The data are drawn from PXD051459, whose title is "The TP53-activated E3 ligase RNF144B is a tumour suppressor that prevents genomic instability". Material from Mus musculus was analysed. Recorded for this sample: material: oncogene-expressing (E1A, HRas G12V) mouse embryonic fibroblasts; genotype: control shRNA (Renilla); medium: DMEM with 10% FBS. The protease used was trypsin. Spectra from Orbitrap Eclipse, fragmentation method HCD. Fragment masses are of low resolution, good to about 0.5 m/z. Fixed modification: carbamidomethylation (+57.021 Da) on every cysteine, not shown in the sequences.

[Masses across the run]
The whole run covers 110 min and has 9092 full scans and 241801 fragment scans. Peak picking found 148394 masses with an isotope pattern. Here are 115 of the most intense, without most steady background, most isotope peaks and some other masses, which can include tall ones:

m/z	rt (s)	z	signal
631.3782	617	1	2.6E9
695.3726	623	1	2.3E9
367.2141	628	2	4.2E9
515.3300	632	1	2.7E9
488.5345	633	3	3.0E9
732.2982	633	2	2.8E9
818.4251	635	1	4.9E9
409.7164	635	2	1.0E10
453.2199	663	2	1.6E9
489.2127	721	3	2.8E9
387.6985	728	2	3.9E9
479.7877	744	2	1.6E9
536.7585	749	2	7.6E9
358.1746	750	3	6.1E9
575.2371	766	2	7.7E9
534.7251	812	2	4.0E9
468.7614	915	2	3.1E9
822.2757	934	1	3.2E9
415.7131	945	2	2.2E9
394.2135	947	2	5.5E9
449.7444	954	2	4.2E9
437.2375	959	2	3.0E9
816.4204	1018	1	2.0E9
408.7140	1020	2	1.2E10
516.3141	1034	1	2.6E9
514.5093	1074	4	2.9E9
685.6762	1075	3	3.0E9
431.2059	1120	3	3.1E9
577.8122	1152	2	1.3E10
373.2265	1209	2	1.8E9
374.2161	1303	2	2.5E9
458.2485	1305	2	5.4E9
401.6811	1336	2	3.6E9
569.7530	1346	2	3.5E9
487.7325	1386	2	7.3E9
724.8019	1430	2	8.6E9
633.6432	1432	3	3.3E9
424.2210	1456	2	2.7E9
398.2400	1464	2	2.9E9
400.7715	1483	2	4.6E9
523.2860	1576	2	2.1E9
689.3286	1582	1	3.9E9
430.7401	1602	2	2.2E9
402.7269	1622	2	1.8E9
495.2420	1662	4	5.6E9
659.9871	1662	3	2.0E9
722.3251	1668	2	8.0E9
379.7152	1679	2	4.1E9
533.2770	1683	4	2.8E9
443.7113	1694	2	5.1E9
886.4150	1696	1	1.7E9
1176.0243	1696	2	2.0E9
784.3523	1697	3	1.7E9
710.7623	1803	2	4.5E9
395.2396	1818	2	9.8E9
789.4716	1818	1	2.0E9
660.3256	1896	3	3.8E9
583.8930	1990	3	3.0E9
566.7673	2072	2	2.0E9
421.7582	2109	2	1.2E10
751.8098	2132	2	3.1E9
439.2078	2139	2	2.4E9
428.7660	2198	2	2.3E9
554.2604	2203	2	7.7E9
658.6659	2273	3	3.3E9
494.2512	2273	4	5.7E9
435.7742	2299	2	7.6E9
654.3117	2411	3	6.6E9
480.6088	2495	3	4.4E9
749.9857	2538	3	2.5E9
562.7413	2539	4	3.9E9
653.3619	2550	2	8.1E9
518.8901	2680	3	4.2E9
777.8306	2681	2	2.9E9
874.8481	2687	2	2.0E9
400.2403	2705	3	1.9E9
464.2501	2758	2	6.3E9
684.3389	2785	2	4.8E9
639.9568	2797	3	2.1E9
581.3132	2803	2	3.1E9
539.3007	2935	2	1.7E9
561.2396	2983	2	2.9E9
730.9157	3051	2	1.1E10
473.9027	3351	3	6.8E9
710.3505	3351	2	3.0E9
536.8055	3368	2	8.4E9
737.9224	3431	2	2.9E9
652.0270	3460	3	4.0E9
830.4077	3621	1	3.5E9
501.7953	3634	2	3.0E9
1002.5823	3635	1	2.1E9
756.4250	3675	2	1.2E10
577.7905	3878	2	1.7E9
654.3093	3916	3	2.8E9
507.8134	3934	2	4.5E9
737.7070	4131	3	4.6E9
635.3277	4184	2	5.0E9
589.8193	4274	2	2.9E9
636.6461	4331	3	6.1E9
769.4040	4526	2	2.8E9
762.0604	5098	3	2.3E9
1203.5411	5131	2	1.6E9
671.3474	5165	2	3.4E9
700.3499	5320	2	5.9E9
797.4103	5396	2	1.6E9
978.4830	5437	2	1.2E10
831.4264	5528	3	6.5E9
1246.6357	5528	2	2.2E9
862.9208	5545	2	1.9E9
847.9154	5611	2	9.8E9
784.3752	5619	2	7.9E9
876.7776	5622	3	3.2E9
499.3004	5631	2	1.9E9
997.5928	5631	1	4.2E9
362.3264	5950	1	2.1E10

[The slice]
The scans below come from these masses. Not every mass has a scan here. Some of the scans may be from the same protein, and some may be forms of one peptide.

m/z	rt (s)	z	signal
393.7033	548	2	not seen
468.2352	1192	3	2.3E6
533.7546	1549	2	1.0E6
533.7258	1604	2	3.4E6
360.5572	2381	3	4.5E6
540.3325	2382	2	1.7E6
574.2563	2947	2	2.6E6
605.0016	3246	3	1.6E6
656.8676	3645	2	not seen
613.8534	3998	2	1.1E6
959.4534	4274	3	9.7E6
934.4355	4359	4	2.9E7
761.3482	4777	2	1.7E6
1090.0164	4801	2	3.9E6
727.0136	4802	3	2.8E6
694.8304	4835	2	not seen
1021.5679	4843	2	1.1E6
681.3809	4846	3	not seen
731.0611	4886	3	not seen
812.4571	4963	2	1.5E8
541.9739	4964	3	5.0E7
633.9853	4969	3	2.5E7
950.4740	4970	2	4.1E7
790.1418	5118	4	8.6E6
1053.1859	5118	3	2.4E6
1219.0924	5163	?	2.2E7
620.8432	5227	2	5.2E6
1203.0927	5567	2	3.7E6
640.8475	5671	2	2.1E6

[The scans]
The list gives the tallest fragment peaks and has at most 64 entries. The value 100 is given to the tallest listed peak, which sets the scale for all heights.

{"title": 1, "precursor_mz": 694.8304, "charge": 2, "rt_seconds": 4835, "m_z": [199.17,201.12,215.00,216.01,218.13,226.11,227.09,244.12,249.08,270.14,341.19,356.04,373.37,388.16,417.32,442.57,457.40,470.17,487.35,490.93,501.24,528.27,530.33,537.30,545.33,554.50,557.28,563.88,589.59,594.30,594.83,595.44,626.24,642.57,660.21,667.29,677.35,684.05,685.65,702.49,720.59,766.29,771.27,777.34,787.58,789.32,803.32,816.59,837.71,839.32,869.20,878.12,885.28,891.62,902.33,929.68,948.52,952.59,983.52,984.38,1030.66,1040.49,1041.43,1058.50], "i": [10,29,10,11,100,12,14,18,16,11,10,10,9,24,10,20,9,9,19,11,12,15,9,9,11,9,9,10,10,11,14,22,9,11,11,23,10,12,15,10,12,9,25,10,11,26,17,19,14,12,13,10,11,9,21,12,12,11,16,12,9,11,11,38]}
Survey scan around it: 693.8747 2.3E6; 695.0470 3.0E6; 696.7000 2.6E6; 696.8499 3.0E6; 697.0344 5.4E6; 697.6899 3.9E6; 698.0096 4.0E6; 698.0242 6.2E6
Top hit: NEEDATELVGLAQ (confidence 99%)
From: Ubiquitin-like modifier-activating enzyme 1 (Uba1, Q02053)
Annotated peaks: y2 = 218.13 | b10 = 1058.50 | y2-NH3 = 201.12 | b7 = 789.32 | b7-H2O = 771.27 | y4 = 388.16 | b8 = 902.33 | y5 = 487.35 | b2 = 244.12 | b9-H2O = 983.52 | b2-NH3 = 227.09 | b9-H2O isotope = 984.38 | b2-H2O = 226.11 | b10-H2O = 1040.49 | b6 = 660.21 | b3-NH3 = 356.04 | b4-H2O = 470.17

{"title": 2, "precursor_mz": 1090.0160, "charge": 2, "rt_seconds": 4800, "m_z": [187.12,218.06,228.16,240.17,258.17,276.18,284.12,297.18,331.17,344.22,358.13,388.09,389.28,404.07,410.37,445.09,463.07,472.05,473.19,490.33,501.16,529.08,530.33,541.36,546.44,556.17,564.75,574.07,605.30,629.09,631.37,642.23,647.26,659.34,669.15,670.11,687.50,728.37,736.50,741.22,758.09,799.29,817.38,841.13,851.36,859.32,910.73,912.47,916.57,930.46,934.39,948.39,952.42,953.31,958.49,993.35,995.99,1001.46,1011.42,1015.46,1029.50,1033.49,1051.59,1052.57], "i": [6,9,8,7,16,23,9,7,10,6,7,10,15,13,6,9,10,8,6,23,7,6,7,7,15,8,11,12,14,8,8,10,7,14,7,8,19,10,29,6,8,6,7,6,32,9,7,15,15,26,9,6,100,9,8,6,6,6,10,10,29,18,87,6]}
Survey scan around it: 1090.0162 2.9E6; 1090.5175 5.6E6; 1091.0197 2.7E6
Top hit: IGLGCGEGGEVVVTDMDTIEK (confidence 99%)
From: Ubiquitin-like modifier-activating enzyme 1 (Uba1, Q02053)
Annotated peaks: y8 = 952.42 | y9 = 1051.59 | y7 = 851.36 | y6 = 736.50 | b11 = 1029.50 | b10 = 930.46 | y4 = 490.33 | y2 = 276.18 | b7 = 687.50 | y9-H2O or y20^2+ = 1033.49 | y2-H2O = 258.17 | y3 = 389.28 | b10-H2O = 912.47 | a7 = 659.34 | y5 = 605.30 | b11-H2O = 1011.42 | y8 isotope = 953.31 | b3 = 284.12 | y8-H2O = 934.39 | b5 = 501.16 | a6 = 530.33 | y9 isotope = 1052.57 | a11 = 1001.46 | y18^2+ = 948.39

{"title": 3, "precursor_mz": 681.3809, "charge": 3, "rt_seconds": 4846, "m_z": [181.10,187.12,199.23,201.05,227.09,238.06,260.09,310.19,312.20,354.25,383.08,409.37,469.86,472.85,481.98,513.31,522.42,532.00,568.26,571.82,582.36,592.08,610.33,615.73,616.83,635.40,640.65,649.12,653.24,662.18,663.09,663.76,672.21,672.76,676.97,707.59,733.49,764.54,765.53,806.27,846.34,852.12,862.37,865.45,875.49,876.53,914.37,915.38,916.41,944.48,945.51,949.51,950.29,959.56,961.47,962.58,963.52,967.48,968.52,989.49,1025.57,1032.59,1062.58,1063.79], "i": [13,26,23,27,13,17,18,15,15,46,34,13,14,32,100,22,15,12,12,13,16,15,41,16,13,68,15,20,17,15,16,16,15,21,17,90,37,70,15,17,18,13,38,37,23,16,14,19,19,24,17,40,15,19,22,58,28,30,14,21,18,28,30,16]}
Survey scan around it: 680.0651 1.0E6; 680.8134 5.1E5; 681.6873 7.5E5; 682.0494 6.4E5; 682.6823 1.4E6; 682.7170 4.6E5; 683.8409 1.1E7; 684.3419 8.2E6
Top hit: VPIVIQDDSLPTGPPPQIR (confidence 99%)
From: SUZ RNA-binding domain-containing (Szrd1, Q6NXN1)
Annotated peaks: y9^2+ = 481.98 | y6 = 707.59 | y7 = 764.54 | y9 = 962.58 | y6^2+ = 354.25 | y5 = 610.33 | b9-H2O = 949.51 | y8 = 865.45 | b9 = 967.48 | b10-H2O = 1062.58 | y9 isotope = 963.52 | y4 = 513.31 | b5 = 522.42 | b3 = 310.19 | b9 isotope = 968.52 | b4 = 409.37 | b10-H2O^2+ = 532.00

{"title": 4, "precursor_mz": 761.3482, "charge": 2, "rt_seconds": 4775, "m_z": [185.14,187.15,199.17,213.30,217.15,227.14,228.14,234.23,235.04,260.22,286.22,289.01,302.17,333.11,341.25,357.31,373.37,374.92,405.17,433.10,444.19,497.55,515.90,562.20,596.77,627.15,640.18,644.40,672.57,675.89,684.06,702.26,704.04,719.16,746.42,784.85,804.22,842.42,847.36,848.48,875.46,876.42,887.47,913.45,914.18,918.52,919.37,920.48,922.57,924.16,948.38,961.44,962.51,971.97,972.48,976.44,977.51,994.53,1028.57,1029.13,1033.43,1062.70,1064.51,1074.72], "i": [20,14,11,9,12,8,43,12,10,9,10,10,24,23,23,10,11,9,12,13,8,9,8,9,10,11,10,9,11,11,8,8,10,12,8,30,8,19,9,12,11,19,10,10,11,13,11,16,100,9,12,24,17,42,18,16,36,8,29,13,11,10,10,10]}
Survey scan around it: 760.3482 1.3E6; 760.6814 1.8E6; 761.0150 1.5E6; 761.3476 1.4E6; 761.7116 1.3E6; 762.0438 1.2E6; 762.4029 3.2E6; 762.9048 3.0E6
Top hit: DADMLTGDEQIWK (confidence 90%)
From: Histone-lysine N-methyltransferase SMYD3 (Smyd3, Q9CWR2)
Annotated peaks: b3 = 302.17 | y2 = 333.11 | y8 = 976.44 | b2 = 187.15 | b4 = 433.10 | a4 = 405.17 | b9 = 948.38 | y7 = 875.46

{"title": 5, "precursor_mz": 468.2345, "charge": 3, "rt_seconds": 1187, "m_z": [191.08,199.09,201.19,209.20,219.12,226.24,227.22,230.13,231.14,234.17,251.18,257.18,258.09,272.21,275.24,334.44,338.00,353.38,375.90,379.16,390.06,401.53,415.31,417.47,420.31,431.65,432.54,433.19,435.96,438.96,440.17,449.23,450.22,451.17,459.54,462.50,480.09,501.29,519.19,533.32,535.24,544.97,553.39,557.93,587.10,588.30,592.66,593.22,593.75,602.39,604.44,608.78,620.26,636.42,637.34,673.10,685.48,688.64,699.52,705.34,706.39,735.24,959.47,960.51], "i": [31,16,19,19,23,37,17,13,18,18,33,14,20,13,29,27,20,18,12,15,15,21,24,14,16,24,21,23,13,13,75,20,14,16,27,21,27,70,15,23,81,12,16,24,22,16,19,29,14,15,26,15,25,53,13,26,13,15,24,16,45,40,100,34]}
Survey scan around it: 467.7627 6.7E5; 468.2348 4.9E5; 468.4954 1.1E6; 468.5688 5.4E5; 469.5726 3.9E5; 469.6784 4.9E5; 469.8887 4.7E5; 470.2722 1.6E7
Top hit: MSPKPELTEDQK (confidence 99%)
From: Centrin-2 (Cetn2, Q9R1K9)
Annotated peaks: y8 = 959.47 | y11^2+ = 636.42 | y8 isotope = 960.51 | a2 = 191.08 | y2 = 275.24 | y5 = 620.26 | y7^2+ = 431.65 | b2 = 219.12 | p-H2O^3+ = 462.50 | y3 = 390.06 | y4 = 519.19 | y2-H2O = 257.18

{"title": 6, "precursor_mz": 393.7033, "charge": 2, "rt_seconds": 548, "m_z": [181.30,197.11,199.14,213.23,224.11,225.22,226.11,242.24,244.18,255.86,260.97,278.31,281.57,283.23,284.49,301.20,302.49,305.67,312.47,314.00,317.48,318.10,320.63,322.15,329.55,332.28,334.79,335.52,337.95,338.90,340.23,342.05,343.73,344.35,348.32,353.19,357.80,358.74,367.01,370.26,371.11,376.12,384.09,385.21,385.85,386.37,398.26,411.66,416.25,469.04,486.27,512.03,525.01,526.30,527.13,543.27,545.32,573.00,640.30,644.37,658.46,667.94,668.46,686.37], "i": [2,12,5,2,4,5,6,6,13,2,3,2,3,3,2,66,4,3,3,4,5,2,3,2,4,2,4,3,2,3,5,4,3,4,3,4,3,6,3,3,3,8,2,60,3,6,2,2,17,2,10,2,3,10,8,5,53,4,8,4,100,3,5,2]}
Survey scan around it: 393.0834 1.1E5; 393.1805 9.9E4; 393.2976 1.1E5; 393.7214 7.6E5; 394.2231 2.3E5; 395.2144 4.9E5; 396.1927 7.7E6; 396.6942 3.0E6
Top hit: QGDLEPK (confidence 65%); alternatively something unlisted (confidence 35%)
From: Transmembrane protein 243, mitochondrial (Tmem243, B2RVB9), if the peptide is right
Annotated peaks: y6 = 658.46 | b3 or y5^2+ = 301.20 | y2 = 244.18 | y4 = 486.27 | b5-NH3 = 526.30 | b6 = 640.30 | b5 = 543.27

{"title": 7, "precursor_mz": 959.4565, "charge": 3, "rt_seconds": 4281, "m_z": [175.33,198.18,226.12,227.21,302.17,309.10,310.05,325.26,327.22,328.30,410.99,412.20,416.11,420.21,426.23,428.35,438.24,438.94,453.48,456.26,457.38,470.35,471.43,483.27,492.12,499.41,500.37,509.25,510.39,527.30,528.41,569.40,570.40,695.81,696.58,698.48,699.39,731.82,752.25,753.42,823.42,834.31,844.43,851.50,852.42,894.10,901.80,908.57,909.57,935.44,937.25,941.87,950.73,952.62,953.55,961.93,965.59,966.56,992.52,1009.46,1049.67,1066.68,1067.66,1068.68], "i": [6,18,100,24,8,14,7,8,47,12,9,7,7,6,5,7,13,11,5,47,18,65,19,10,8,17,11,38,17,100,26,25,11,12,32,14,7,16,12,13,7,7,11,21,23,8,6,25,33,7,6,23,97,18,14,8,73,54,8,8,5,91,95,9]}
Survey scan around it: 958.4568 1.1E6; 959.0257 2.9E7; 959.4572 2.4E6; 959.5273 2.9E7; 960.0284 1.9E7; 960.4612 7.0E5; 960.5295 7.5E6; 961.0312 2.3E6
Top hit: unassigned

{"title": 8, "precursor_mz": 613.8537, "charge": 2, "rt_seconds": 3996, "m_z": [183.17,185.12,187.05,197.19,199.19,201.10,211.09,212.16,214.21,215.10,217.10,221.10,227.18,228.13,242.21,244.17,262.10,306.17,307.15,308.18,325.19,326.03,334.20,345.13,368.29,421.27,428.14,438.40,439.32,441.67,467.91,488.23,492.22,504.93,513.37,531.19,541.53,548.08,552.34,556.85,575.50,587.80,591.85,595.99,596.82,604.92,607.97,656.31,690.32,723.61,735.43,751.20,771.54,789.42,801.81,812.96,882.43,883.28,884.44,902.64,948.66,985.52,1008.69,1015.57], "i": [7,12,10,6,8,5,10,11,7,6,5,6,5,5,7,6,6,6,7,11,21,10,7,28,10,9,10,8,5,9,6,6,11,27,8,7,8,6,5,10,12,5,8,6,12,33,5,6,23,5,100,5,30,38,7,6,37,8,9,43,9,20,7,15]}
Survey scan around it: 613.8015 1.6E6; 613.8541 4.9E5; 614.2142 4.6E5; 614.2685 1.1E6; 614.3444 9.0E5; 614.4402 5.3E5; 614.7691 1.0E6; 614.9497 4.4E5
Top hit: NPLIVN[Deamidated]SIIDK (confidence 98%)
From: Dimethyladenosine transferase (Dimt1, Q9D0D4)
Annotated peaks: y8 = 902.64 | y7 = 789.42 | p-H2O^2+ = 604.92 | y6 = 690.32 | b3 = 325.19 | y9 = 1015.57 | y5 = 575.50 | b3-NH3 = 308.18 | b2 = 212.16 | y10^2+ = 556.85 | y8-H2O = 884.44 | b4-NH3 = 421.27 | b9-NH3 = 948.66 | b4 = 438.40 | b3-H2O = 307.15 | y2 = 262.10 | y4 = 488.23 | y2-H2O = 244.17

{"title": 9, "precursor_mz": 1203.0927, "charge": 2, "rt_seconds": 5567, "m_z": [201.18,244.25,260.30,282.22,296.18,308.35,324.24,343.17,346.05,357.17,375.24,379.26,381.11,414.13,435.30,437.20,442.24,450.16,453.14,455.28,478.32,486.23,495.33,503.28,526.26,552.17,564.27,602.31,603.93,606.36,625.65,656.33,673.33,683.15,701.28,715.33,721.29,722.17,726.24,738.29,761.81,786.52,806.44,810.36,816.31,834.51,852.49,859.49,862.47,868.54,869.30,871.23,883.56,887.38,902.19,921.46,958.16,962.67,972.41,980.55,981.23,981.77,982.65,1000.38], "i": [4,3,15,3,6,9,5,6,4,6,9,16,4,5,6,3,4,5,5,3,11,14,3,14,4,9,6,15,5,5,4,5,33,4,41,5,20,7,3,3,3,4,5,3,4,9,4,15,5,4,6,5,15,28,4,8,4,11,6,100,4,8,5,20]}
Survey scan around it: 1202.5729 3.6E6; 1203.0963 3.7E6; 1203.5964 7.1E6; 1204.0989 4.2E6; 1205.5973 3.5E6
Top hit: FSEAEHWLDYFPPLAVQDLK (confidence 99%)
From: Leucine--tRNA ligase, cytoplasmic (Lars1, Q8BMJ2)
Annotated peaks: y9 = 980.55 | b6 = 701.28 | y6 = 673.33 | b7 = 887.38 | b8 = 1000.38 | y8 = 883.56 | y5 = 602.31 | a7 = 859.49 | y2 = 260.30 | y4 = 503.28 | y4-NH3 = 486.23 | y3 = 375.24 | y15^2+ = 921.46 | b5 = 564.27 | b4 = 435.30 | b7-H2O = 869.30 | a8 = 972.41 | y3-H2O = 357.17 | y6-NH3 = 656.33 | y7 = 786.52 | b3-H2O = 346.05

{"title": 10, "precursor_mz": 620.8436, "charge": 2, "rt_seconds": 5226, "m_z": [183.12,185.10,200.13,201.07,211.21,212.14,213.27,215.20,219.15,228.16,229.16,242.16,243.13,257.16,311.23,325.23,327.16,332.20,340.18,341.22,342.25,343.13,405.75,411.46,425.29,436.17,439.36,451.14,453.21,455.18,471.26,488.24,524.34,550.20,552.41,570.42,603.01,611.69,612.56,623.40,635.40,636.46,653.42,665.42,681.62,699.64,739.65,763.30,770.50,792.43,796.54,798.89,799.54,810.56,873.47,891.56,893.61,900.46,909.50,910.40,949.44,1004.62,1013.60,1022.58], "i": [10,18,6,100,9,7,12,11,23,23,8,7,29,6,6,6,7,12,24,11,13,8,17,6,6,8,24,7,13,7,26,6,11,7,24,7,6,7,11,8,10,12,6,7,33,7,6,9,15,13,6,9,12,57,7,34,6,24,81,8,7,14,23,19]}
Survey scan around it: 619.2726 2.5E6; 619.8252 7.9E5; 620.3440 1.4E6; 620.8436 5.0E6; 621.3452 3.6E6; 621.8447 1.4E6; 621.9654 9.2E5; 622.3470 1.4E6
Top hit: LAGTQPLEVLEA (confidence 99%)
From: Ubiquitin-like modifier-activating enzyme 1 (Uba1, Q02053) (or a close relative)
Annotated peaks: y2-H2O = 201.07 | b9 = 909.50 | b8 = 810.56 | b9-H2O = 891.56 | b5 = 471.26 | y2 = 219.15 | b10 = 1022.58 | b2 = 185.10 | y7 = 770.50 | b10-H2O = 1004.62 | b8-H2O = 792.43 | b5-H2O = 453.21 | y3 = 332.20 | b9 isotope = 910.40 | b3 = 242.16 | b4-H2O = 325.23 | a7 = 653.42

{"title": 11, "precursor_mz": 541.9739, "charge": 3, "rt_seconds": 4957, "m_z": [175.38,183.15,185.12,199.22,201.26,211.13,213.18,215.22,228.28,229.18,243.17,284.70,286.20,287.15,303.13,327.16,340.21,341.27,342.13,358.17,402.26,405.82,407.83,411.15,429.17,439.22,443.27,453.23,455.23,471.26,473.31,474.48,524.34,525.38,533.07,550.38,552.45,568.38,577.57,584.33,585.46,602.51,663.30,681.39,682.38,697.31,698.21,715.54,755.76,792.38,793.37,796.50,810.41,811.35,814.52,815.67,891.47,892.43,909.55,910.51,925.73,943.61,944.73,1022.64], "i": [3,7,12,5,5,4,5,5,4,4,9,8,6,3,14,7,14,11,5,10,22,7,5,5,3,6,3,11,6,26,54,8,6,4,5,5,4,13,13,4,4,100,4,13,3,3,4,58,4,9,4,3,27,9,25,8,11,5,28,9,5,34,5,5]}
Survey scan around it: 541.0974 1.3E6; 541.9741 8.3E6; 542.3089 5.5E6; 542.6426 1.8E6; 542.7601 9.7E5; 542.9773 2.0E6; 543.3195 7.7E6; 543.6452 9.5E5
Against scan 10, the neutral mass is about 383.23 Da heavier. Shared peaks include scan 10's b2, b5, b8, b9 and b10. Moved by the same mass: that scan's y2 to 602.51 (y5 here), y3 to 715.54 (y6 here).
Top hit: LAGTQPLEVLEAVQR (confidence 99%)
From: Ubiquitin-like modifier-activating enzyme 1 (Uba1, Q02053)
Annotated peaks: y5 = 602.51 | y6 = 715.54 | y4 = 473.31 | y8 = 943.61 | b9 = 909.55 | b8 = 810.41 | b5 = 471.26 | y7 = 814.52 | y3 = 402.26 | y2 = 303.13 | y10^2+ = 577.57 | b6 = 568.38 | b7 = 681.39 | b2 = 185.12 | b9-H2O = 891.47 | b5-H2O = 453.23 | y6^2+ = 358.17 | b9 isotope = 910.51 | b8-H2O = 792.38 | b8 isotope = 811.35 | y7 isotope = 815.67 | b6^2+ = 284.70 | y4 isotope = 474.48 | b8^2+ = 405.82 | y2-NH3 = 286.20 | y8 isotope = 944.73 | b9-H2O isotope = 892.43 | y7^2+ = 407.83 | b10 = 1022.64 | b6-H2O = 550.38 | y5-H2O = 584.33 | b8-H2O isotope = 793.37 | b7 isotope = 682.38 | y7-H2O = 796.50 | a5 = 443.27

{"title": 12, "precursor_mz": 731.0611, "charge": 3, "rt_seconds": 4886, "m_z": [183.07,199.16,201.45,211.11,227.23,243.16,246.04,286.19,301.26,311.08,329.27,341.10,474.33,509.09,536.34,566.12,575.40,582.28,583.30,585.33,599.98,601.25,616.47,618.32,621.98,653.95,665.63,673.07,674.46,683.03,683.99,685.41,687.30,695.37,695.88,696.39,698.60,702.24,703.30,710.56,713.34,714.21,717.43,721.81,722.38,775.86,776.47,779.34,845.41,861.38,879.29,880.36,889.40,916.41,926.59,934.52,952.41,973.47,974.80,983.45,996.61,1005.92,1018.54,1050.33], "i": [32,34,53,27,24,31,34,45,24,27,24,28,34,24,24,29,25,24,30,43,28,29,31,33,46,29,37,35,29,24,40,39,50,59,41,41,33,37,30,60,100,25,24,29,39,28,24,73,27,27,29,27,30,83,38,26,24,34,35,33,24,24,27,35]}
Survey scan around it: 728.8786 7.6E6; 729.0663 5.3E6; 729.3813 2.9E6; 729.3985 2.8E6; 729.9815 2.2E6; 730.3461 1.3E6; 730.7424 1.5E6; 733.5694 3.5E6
Top hit: ELPGGQLLAVHAGSM[Oxidation]ERKGPK (confidence 95%)
From: CDK2-associated and cullin domain-containing protein 1 (Cacul1, Q8R0X2)
Annotated peaks: b7 = 695.37 | y5 = 585.33 | y18^2+ = 926.59 | b19^2+ or y19^2+ = 974.80 | y18^3+ = 618.32 | b2 = 243.16 | y7 = 861.38 | y2-NH3 = 227.23 | b6 = 582.28 | y3 = 301.26

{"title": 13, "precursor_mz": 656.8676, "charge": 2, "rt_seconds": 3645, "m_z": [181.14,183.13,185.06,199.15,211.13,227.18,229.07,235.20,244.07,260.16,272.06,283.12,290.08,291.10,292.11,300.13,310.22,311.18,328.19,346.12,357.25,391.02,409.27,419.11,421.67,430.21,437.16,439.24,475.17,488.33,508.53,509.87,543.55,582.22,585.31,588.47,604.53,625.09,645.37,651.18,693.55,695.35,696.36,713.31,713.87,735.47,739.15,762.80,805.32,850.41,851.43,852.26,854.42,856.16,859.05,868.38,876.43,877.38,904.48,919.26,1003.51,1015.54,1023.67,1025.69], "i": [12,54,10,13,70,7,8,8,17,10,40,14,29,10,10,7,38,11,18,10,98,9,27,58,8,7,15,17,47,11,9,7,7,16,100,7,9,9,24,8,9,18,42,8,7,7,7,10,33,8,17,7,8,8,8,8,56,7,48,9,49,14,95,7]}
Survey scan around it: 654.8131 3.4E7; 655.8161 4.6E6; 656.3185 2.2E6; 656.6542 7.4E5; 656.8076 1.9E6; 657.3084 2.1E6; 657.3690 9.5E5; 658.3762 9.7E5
Top hit: PLVVVCGLPSSGK (confidence 99%)
From: Protein KTI12 homolog (Kti12, Q9D1R2)
Annotated peaks: b2 = 211.13 | a2 = 183.13 | y10 = 1003.51 | y9 = 904.48 | y5 = 475.17 | b3 = 310.22 | y8 = 805.32 | b4 = 409.27 | y7 = 645.37 | b3-H2O = 292.11 | y6 = 588.47

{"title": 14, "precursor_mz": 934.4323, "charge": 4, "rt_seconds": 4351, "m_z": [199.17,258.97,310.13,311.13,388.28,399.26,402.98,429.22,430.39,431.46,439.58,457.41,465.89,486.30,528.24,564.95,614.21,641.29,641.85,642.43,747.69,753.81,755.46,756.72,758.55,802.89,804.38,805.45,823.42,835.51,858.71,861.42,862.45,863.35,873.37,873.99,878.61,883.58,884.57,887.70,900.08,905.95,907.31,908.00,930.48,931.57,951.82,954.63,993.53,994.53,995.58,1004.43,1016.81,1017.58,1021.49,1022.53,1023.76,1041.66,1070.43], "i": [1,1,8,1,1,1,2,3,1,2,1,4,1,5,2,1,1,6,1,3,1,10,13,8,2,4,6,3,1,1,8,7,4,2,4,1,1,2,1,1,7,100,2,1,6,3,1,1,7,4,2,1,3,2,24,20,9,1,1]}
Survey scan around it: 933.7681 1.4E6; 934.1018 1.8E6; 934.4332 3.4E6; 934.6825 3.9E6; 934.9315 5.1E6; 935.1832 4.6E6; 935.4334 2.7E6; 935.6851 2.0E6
Top hit: REIELYGCPPDFPEEEEEEEESSAKPGDIVVR (confidence 99%)
From: Leucine--tRNA ligase, cytoplasmic (Lars1, Q8BMJ2)
Annotated peaks: b8 = 1021.49 | b8 isotope = 1022.53 | y7 = 755.46 | y20^3+ = 753.81 | b7 = 861.42 | b6 = 804.38 | y4 = 486.30 | b7 isotope = 862.45 | b6 isotope = 805.45 | b4 = 528.24 | y8 = 883.58 | y8 isotope = 884.57

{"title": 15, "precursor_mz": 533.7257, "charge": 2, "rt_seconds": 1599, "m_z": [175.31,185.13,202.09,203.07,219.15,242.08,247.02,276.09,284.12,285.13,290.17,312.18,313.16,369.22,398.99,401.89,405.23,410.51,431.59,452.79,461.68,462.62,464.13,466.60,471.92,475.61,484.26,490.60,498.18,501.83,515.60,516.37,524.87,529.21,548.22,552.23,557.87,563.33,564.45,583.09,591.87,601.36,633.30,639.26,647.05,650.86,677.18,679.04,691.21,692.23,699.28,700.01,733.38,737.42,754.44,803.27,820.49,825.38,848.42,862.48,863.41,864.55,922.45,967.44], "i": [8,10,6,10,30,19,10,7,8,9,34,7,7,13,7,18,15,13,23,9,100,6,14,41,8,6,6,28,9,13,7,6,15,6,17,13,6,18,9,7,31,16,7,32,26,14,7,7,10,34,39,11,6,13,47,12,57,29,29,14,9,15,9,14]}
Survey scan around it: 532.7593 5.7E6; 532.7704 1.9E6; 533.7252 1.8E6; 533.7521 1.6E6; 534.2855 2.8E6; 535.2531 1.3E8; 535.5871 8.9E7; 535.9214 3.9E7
Top hit: SGPADSFN[Deamidated]DR (confidence 98%)
From: Leucine--tRNA ligase, cytoplasmic (Lars1, Q8BMJ2)
Annotated peaks: y8^2+ = 461.68 | y6 = 754.44 | y2 = 290.17 | y5 = 639.26 | y7 = 825.38 | b3 = 242.08 | p-H2O^2+ = 524.87 | y3 = 405.23 | y4 = 552.23 | y8 = 922.45 | a4 = 285.13 | b4 = 313.16

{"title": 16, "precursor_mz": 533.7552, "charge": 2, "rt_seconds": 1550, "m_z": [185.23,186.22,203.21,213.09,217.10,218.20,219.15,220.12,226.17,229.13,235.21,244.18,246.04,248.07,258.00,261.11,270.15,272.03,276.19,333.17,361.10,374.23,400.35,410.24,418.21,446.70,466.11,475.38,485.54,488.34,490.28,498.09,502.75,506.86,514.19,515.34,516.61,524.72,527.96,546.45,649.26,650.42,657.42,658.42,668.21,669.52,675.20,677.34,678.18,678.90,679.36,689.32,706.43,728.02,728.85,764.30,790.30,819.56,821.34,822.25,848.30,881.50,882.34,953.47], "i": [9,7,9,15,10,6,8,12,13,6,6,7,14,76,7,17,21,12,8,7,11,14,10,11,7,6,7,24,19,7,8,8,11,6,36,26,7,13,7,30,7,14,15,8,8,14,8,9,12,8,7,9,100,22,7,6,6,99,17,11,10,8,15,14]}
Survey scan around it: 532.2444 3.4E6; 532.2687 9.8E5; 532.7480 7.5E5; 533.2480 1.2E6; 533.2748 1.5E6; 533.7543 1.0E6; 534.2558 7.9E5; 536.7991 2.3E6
Top hit: SCICATLNK (confidence 99%)
From: SKA complex subunit 2 (Ska2, Q9CR46)
Annotated peaks: y6 = 706.43 | y7 = 819.56 | b2 = 248.07 | y5 = 546.45 | y4 = 475.38 | y2 = 261.11 | y3 = 374.23 | p-H2O^2+ = 524.72 | a2 = 220.12 | b3 = 361.10 | y7^2+ = 410.24 | y6-NH3 = 689.32 | y8^2+ = 490.28 | b6-H2O = 675.20 | a3 = 333.17 | y2-NH3 = 244.18

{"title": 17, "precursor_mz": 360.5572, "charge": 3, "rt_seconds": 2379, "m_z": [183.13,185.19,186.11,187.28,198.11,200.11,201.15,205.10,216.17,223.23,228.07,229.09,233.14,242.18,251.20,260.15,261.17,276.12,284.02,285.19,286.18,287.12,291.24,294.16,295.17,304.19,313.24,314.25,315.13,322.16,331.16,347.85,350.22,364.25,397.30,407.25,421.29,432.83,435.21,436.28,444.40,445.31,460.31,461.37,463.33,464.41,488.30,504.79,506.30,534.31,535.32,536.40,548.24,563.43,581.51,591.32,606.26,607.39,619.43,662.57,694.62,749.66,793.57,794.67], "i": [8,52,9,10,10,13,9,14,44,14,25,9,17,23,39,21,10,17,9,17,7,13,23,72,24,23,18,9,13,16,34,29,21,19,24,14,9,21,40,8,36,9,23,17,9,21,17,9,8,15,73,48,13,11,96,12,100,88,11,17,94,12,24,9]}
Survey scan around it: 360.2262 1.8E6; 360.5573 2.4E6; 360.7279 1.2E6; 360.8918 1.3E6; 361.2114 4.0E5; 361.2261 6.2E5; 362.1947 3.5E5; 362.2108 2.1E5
Top hit: ASGAVIHLALK (confidence 99%)
From: Splicing factor 3A subunit 1 (Sf3a1, Q8K4Z5)
Annotated peaks: y5 = 581.51 | y6 = 694.62 | b3 = 216.17 | y4 = 444.40 | y3 = 331.16 | y6^2+ = 347.85 | y7^2+ = 397.30 | y7 = 793.57 | y5^2+ = 291.24 | y2 = 260.15 | y8^2+ = 432.83 | b4 = 287.12 | b3-H2O = 198.11 | y7 isotope = 794.67 | y4 isotope = 445.31 | y10^2+ = 504.79

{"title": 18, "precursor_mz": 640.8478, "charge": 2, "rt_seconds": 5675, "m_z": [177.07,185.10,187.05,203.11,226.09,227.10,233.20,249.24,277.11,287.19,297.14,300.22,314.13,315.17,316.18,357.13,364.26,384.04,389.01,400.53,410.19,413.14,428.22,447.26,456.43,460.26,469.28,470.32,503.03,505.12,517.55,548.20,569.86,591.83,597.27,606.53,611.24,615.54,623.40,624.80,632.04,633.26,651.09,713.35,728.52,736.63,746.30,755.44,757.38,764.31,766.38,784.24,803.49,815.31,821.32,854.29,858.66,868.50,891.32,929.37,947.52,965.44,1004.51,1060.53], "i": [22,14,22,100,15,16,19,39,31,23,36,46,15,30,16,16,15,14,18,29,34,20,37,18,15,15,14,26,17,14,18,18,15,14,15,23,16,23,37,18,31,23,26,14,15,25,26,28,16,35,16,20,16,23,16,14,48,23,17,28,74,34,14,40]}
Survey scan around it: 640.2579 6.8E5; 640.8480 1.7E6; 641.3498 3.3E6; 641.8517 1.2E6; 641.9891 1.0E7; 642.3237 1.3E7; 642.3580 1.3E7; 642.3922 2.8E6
Top hit: LYSTWIGGSILA (confidence 99%)
From: Alpha-centractin (Actr1a, P61164) (or a close relative)
Annotated peaks: y2 = 203.11 | b9-H2O = 947.52 | b10-H2O = 1060.53 | a2 = 249.24 | b6 = 764.31 | b9 = 965.44 | b2 = 277.11 | p-H2O^2+ = 632.04 | b6-H2O = 746.30 | b4-H2O = 447.26 | b7 = 821.32 | y3 = 316.18 | b3 = 364.26 | y5 = 460.26 | y10 = 1004.51 | y2-H2O = 185.10

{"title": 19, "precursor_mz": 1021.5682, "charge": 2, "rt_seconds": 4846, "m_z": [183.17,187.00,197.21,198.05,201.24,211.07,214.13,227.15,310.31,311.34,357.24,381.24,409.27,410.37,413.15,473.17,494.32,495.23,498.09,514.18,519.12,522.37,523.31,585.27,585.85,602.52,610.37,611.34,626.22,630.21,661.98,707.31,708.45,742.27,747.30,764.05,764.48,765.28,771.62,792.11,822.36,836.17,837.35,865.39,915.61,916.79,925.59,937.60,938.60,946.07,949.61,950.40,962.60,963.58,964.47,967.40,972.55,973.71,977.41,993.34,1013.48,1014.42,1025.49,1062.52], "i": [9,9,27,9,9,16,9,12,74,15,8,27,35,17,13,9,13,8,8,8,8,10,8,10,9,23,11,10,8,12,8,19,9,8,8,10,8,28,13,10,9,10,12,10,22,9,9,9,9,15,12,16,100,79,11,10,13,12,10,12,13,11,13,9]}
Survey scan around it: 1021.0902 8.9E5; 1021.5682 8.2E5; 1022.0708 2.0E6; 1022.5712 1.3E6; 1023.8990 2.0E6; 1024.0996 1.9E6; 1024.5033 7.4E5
Same neutral mass as scan 3, at another charge and at about the same time. The peaks in common include scan 3's b4, b5, b9, y5, y6, y7, y8 and y9.
Top hit: VPIVIQDDSLPTGPPPQIR (confidence 99%)
From: SUZ RNA-binding domain-containing (Szrd1, Q6NXN1)
Annotated peaks: y9 = 962.60 | b3 = 310.31 | b4 = 409.27 | b7 = 765.28 | b2 = 197.21 | a4 = 381.24 | y6 = 707.31 | b9-NH3 = 950.40 | a5 = 494.32 | b9-H2O = 949.61 | y5 = 610.37 | y8 = 865.39 | b5 = 522.37 | b9 = 967.40 | y6 isotope = 708.45 | b10-H2O = 1062.52 | y7 = 764.48

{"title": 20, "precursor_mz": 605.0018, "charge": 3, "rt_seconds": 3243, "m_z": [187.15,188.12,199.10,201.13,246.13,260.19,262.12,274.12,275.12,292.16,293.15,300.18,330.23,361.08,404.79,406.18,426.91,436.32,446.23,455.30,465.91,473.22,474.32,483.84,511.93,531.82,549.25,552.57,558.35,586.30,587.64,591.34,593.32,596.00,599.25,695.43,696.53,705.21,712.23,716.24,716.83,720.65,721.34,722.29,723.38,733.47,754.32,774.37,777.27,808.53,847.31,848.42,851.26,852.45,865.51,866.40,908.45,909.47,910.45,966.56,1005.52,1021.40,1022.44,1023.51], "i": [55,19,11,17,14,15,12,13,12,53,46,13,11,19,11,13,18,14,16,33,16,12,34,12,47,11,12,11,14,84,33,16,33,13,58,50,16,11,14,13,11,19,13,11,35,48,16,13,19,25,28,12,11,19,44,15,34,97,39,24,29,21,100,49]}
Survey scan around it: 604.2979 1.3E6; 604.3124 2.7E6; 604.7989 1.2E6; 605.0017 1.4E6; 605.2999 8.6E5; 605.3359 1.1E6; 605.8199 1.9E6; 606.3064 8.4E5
Top hit: RAGGLMFNTGIGQHILK (confidence 99%)
From: Dimethyladenosine transferase (Dimt1, Q9D0D4)
Annotated peaks: b6 = 586.30 | p-H2O^3+ = 599.25 | y3^2+ = 187.15 | y6 = 695.43 | b7 = 733.47 | y8 = 865.51 | b5 = 455.30 | b10 = 1005.52 | y7 = 808.53 | y9 = 966.56 | y6 isotope = 696.53 | b9-H2O^2+ = 465.91 | y8 isotope = 866.40 | y2 = 260.19 | a6 = 558.35 | b14^2+ = 721.34 | y9^2+ = 483.84 | y7^2+ = 404.79

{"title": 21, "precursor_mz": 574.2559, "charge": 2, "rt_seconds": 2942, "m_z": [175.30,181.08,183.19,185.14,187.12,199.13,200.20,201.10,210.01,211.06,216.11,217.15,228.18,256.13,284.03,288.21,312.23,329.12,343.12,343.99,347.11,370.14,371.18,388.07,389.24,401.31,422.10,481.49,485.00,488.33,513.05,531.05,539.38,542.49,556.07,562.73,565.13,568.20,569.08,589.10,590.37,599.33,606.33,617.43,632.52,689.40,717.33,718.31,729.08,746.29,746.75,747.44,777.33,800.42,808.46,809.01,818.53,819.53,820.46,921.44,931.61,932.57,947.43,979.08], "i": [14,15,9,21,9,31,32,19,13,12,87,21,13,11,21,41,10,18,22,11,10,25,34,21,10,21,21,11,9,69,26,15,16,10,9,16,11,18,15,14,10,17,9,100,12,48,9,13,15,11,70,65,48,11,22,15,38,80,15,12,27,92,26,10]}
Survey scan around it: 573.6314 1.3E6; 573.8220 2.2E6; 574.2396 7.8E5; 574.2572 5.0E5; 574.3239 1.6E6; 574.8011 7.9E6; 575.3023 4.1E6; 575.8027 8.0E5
Top hit: [Gln->pyro-Glu]-QGDSCESIIR (confidence 99%)
From: Leucine--tRNA ligase, cytoplasmic (Lars1, Q8BMJ2)
Annotated peaks: y5 = 617.43 | y4 = 488.33 | b7 = 747.44 | y6 = 777.33 | y2 = 288.21 | b4 = 371.18 | a4 = 343.12 | y3 = 401.31 | b3 = 284.03 | y5-H2O = 599.33 | b5 = 531.05 | y1 = 175.30 | p-H2O^2+ = 565.13 | a3 = 256.13

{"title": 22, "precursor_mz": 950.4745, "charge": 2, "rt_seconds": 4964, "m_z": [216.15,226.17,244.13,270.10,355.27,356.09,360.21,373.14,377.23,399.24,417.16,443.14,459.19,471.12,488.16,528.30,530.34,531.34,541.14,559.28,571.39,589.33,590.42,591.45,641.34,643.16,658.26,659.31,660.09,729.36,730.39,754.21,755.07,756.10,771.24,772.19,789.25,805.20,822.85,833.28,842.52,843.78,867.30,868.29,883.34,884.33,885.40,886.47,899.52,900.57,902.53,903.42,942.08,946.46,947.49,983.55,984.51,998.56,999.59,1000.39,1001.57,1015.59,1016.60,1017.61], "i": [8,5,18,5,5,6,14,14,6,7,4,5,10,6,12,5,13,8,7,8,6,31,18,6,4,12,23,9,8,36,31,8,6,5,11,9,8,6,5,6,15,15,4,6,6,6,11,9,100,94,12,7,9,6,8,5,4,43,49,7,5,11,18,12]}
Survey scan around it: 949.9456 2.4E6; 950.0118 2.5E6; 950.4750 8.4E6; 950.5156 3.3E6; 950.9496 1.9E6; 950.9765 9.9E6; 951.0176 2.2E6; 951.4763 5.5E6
Relative to scan 1, this peptide measures about 511.29 Da heavier. The peaks in common include that scan's b2, b7 and b8. Moved by the same mass: that scan's y2 to 729.36 (y7 here), y4 to 899.52 (y9 here), y5 to 998.56 (y10 here).
Top hit: NEEDATELVGLAQAVNAR (confidence 99%)
From: Ubiquitin-like modifier-activating enzyme 1 (Uba1, Q02053)
Annotated peaks: y9 = 899.52 | y10 = 998.56 | y7 = 729.36 | y6 = 658.26 | b2 = 244.13 | y8 = 842.52 | y3 = 360.21 | b3 = 373.14 | y5 = 530.34 | b4 = 488.16 | b6-NH3 = 643.16 | b8 = 902.53 | b8-NH3 = 885.40 | b7-H2O = 771.24 | y4 = 459.19 | y6 isotope = 659.31 | a2 = 216.15 | b5 = 559.28 | b7 = 789.25 | b8 isotope = 903.42 | b5-H2O = 541.14 | b4-NH3 = 471.12 | b3-NH3 = 356.09 | b9-H2O = 983.55 | b2-H2O = 226.17 | b3-H2O = 355.27 | y6-NH3 = 641.34

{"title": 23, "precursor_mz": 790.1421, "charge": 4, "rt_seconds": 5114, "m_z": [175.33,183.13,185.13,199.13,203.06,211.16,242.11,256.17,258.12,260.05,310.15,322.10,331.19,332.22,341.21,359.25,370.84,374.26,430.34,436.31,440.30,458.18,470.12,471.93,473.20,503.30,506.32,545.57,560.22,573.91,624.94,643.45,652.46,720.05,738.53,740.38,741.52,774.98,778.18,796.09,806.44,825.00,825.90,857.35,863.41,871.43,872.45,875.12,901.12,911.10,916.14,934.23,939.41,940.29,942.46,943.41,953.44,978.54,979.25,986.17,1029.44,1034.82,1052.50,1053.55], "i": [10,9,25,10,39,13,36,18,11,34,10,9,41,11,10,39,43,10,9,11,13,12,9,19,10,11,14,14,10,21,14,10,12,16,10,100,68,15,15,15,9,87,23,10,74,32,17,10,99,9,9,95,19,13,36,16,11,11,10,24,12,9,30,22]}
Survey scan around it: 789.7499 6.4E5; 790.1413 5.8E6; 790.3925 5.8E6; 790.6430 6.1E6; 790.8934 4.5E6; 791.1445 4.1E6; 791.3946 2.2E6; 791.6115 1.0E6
Top hit: TTGVVLDSGDGVTHAVPIYEGFAMPHSIMR (confidence 99%)
From: Alpha-centractin (Actr1a, P61164) (or a close relative)
Annotated peaks: y6 = 740.38 | y25^3+ or y16-H2O^2+ = 901.12 | y26^3+ = 934.23 | y23^3+ or y14^2+ = 825.00 | y24^3+ = 863.41 | y6^2+ = 370.84 | a4 = 331.19 | b4 = 359.25 | b2 = 203.06 | y8 = 942.46 | b3-H2O = 242.11 | b3 = 260.05 | y7 = 871.43 | b2-H2O = 185.13 | y10^2+ = 573.91 | y8^2+ = 471.93 | y7 isotope = 872.45 | y8 isotope = 943.41 | y4 = 506.32 | b5 = 458.18 | y7^2+ = 436.31 | y17^2+ = 978.54 | b4-H2O = 341.21 | y5 = 643.45

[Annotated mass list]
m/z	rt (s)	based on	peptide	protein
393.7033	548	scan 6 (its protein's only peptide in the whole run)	QGDLEPK (uncertain)	Tmem243, if the peptide is right (rests on one peptide)
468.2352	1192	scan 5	MSPKPELTEDQK	Cetn2
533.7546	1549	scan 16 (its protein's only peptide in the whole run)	SCICATLNK	Ska2 (rests on one peptide)
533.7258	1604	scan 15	SGPADSFN[Deamidated]DR	Lars1
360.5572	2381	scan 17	ASGAVIHLALK	Sf3a1
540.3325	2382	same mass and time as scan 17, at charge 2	ASGAVIHLALK	Sf3a1
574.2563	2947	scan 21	[Gln->pyro-Glu]-QGDSCESIIR	Lars1
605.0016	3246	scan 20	RAGGLMFNTGIGQHILK	Dimt1
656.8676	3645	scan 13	PLVVVCGLPSSGK	Kti12
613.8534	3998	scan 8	NPLIVN[Deamidated]SIIDK	Dimt1
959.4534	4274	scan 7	unknown	-
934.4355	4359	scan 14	REIELYGCPPDFPEEEEEEEESSAKPGDIVVR	Lars1
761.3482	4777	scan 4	DADMLTGDEQIWK	Smyd3
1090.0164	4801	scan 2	IGLGCGEGGEVVVTDMDTIEK	Uba1
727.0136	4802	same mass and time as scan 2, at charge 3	IGLGCGEGGEVVVTDMDTIEK	Uba1
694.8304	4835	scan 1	NEEDATELVGLAQ	Uba1
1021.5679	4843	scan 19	VPIVIQDDSLPTGPPPQIR	Szrd1
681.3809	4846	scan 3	VPIVIQDDSLPTGPPPQIR	Szrd1
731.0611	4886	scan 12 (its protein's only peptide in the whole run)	ELPGGQLLAVHAGSM[Oxidation]ERKGPK	Cacul1 (rests on one peptide)
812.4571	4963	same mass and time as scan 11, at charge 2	LAGTQPLEVLEAVQR	Uba1
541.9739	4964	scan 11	LAGTQPLEVLEAVQR	Uba1
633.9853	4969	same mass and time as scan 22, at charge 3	NEEDATELVGLAQAVNAR	Uba1
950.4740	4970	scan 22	NEEDATELVGLAQAVNAR	Uba1
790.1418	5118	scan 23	TTGVVLDSGDGVTHAVPIYEGFAMPHSIMR	Actr1a (or a close relative)
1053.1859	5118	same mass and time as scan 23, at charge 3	TTGVVLDSGDGVTHAVPIYEGFAMPHSIMR	Actr1a (or a close relative)
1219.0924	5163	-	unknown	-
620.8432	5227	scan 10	LAGTQPLEVLEA	Uba1 (or a close relative)
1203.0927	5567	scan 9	FSEAEHWLDYFPPLAVQDLK	Lars1
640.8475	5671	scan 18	LYSTWIGGSILA	Actr1a (or a close relative)

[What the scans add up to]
- Scans 1, 2, 10, 11 and 22: 5 peptides of Ubiquitin-like modifier-activating enzyme 1 (Uba1, Q02053). These scans cover residues 351-368, 490-510 and 679-693 of its 1058 residues. 1 of the peptides could also come from a close relative.
- Scans 8 and 20: 2 peptides of Dimethyladenosine transferase (Dimt1, Q9D0D4). These scans cover residues 24-51 of its 313 residues.
- Scans 9, 14, 15 and 21: 4 peptides of Leucine--tRNA ligase, cytoplasmic (Lars1, Q8BMJ2). These scans cover residues 108-139, 176-195, 788-797 and 1091-1100 of its 1178 residues.
- Scans 18 and 23: 2 peptides of Alpha-centractin (Actr1a, P61164). These scans cover residues 153-182 and 337-348 of its 376 residues. Each could also come from a close relative.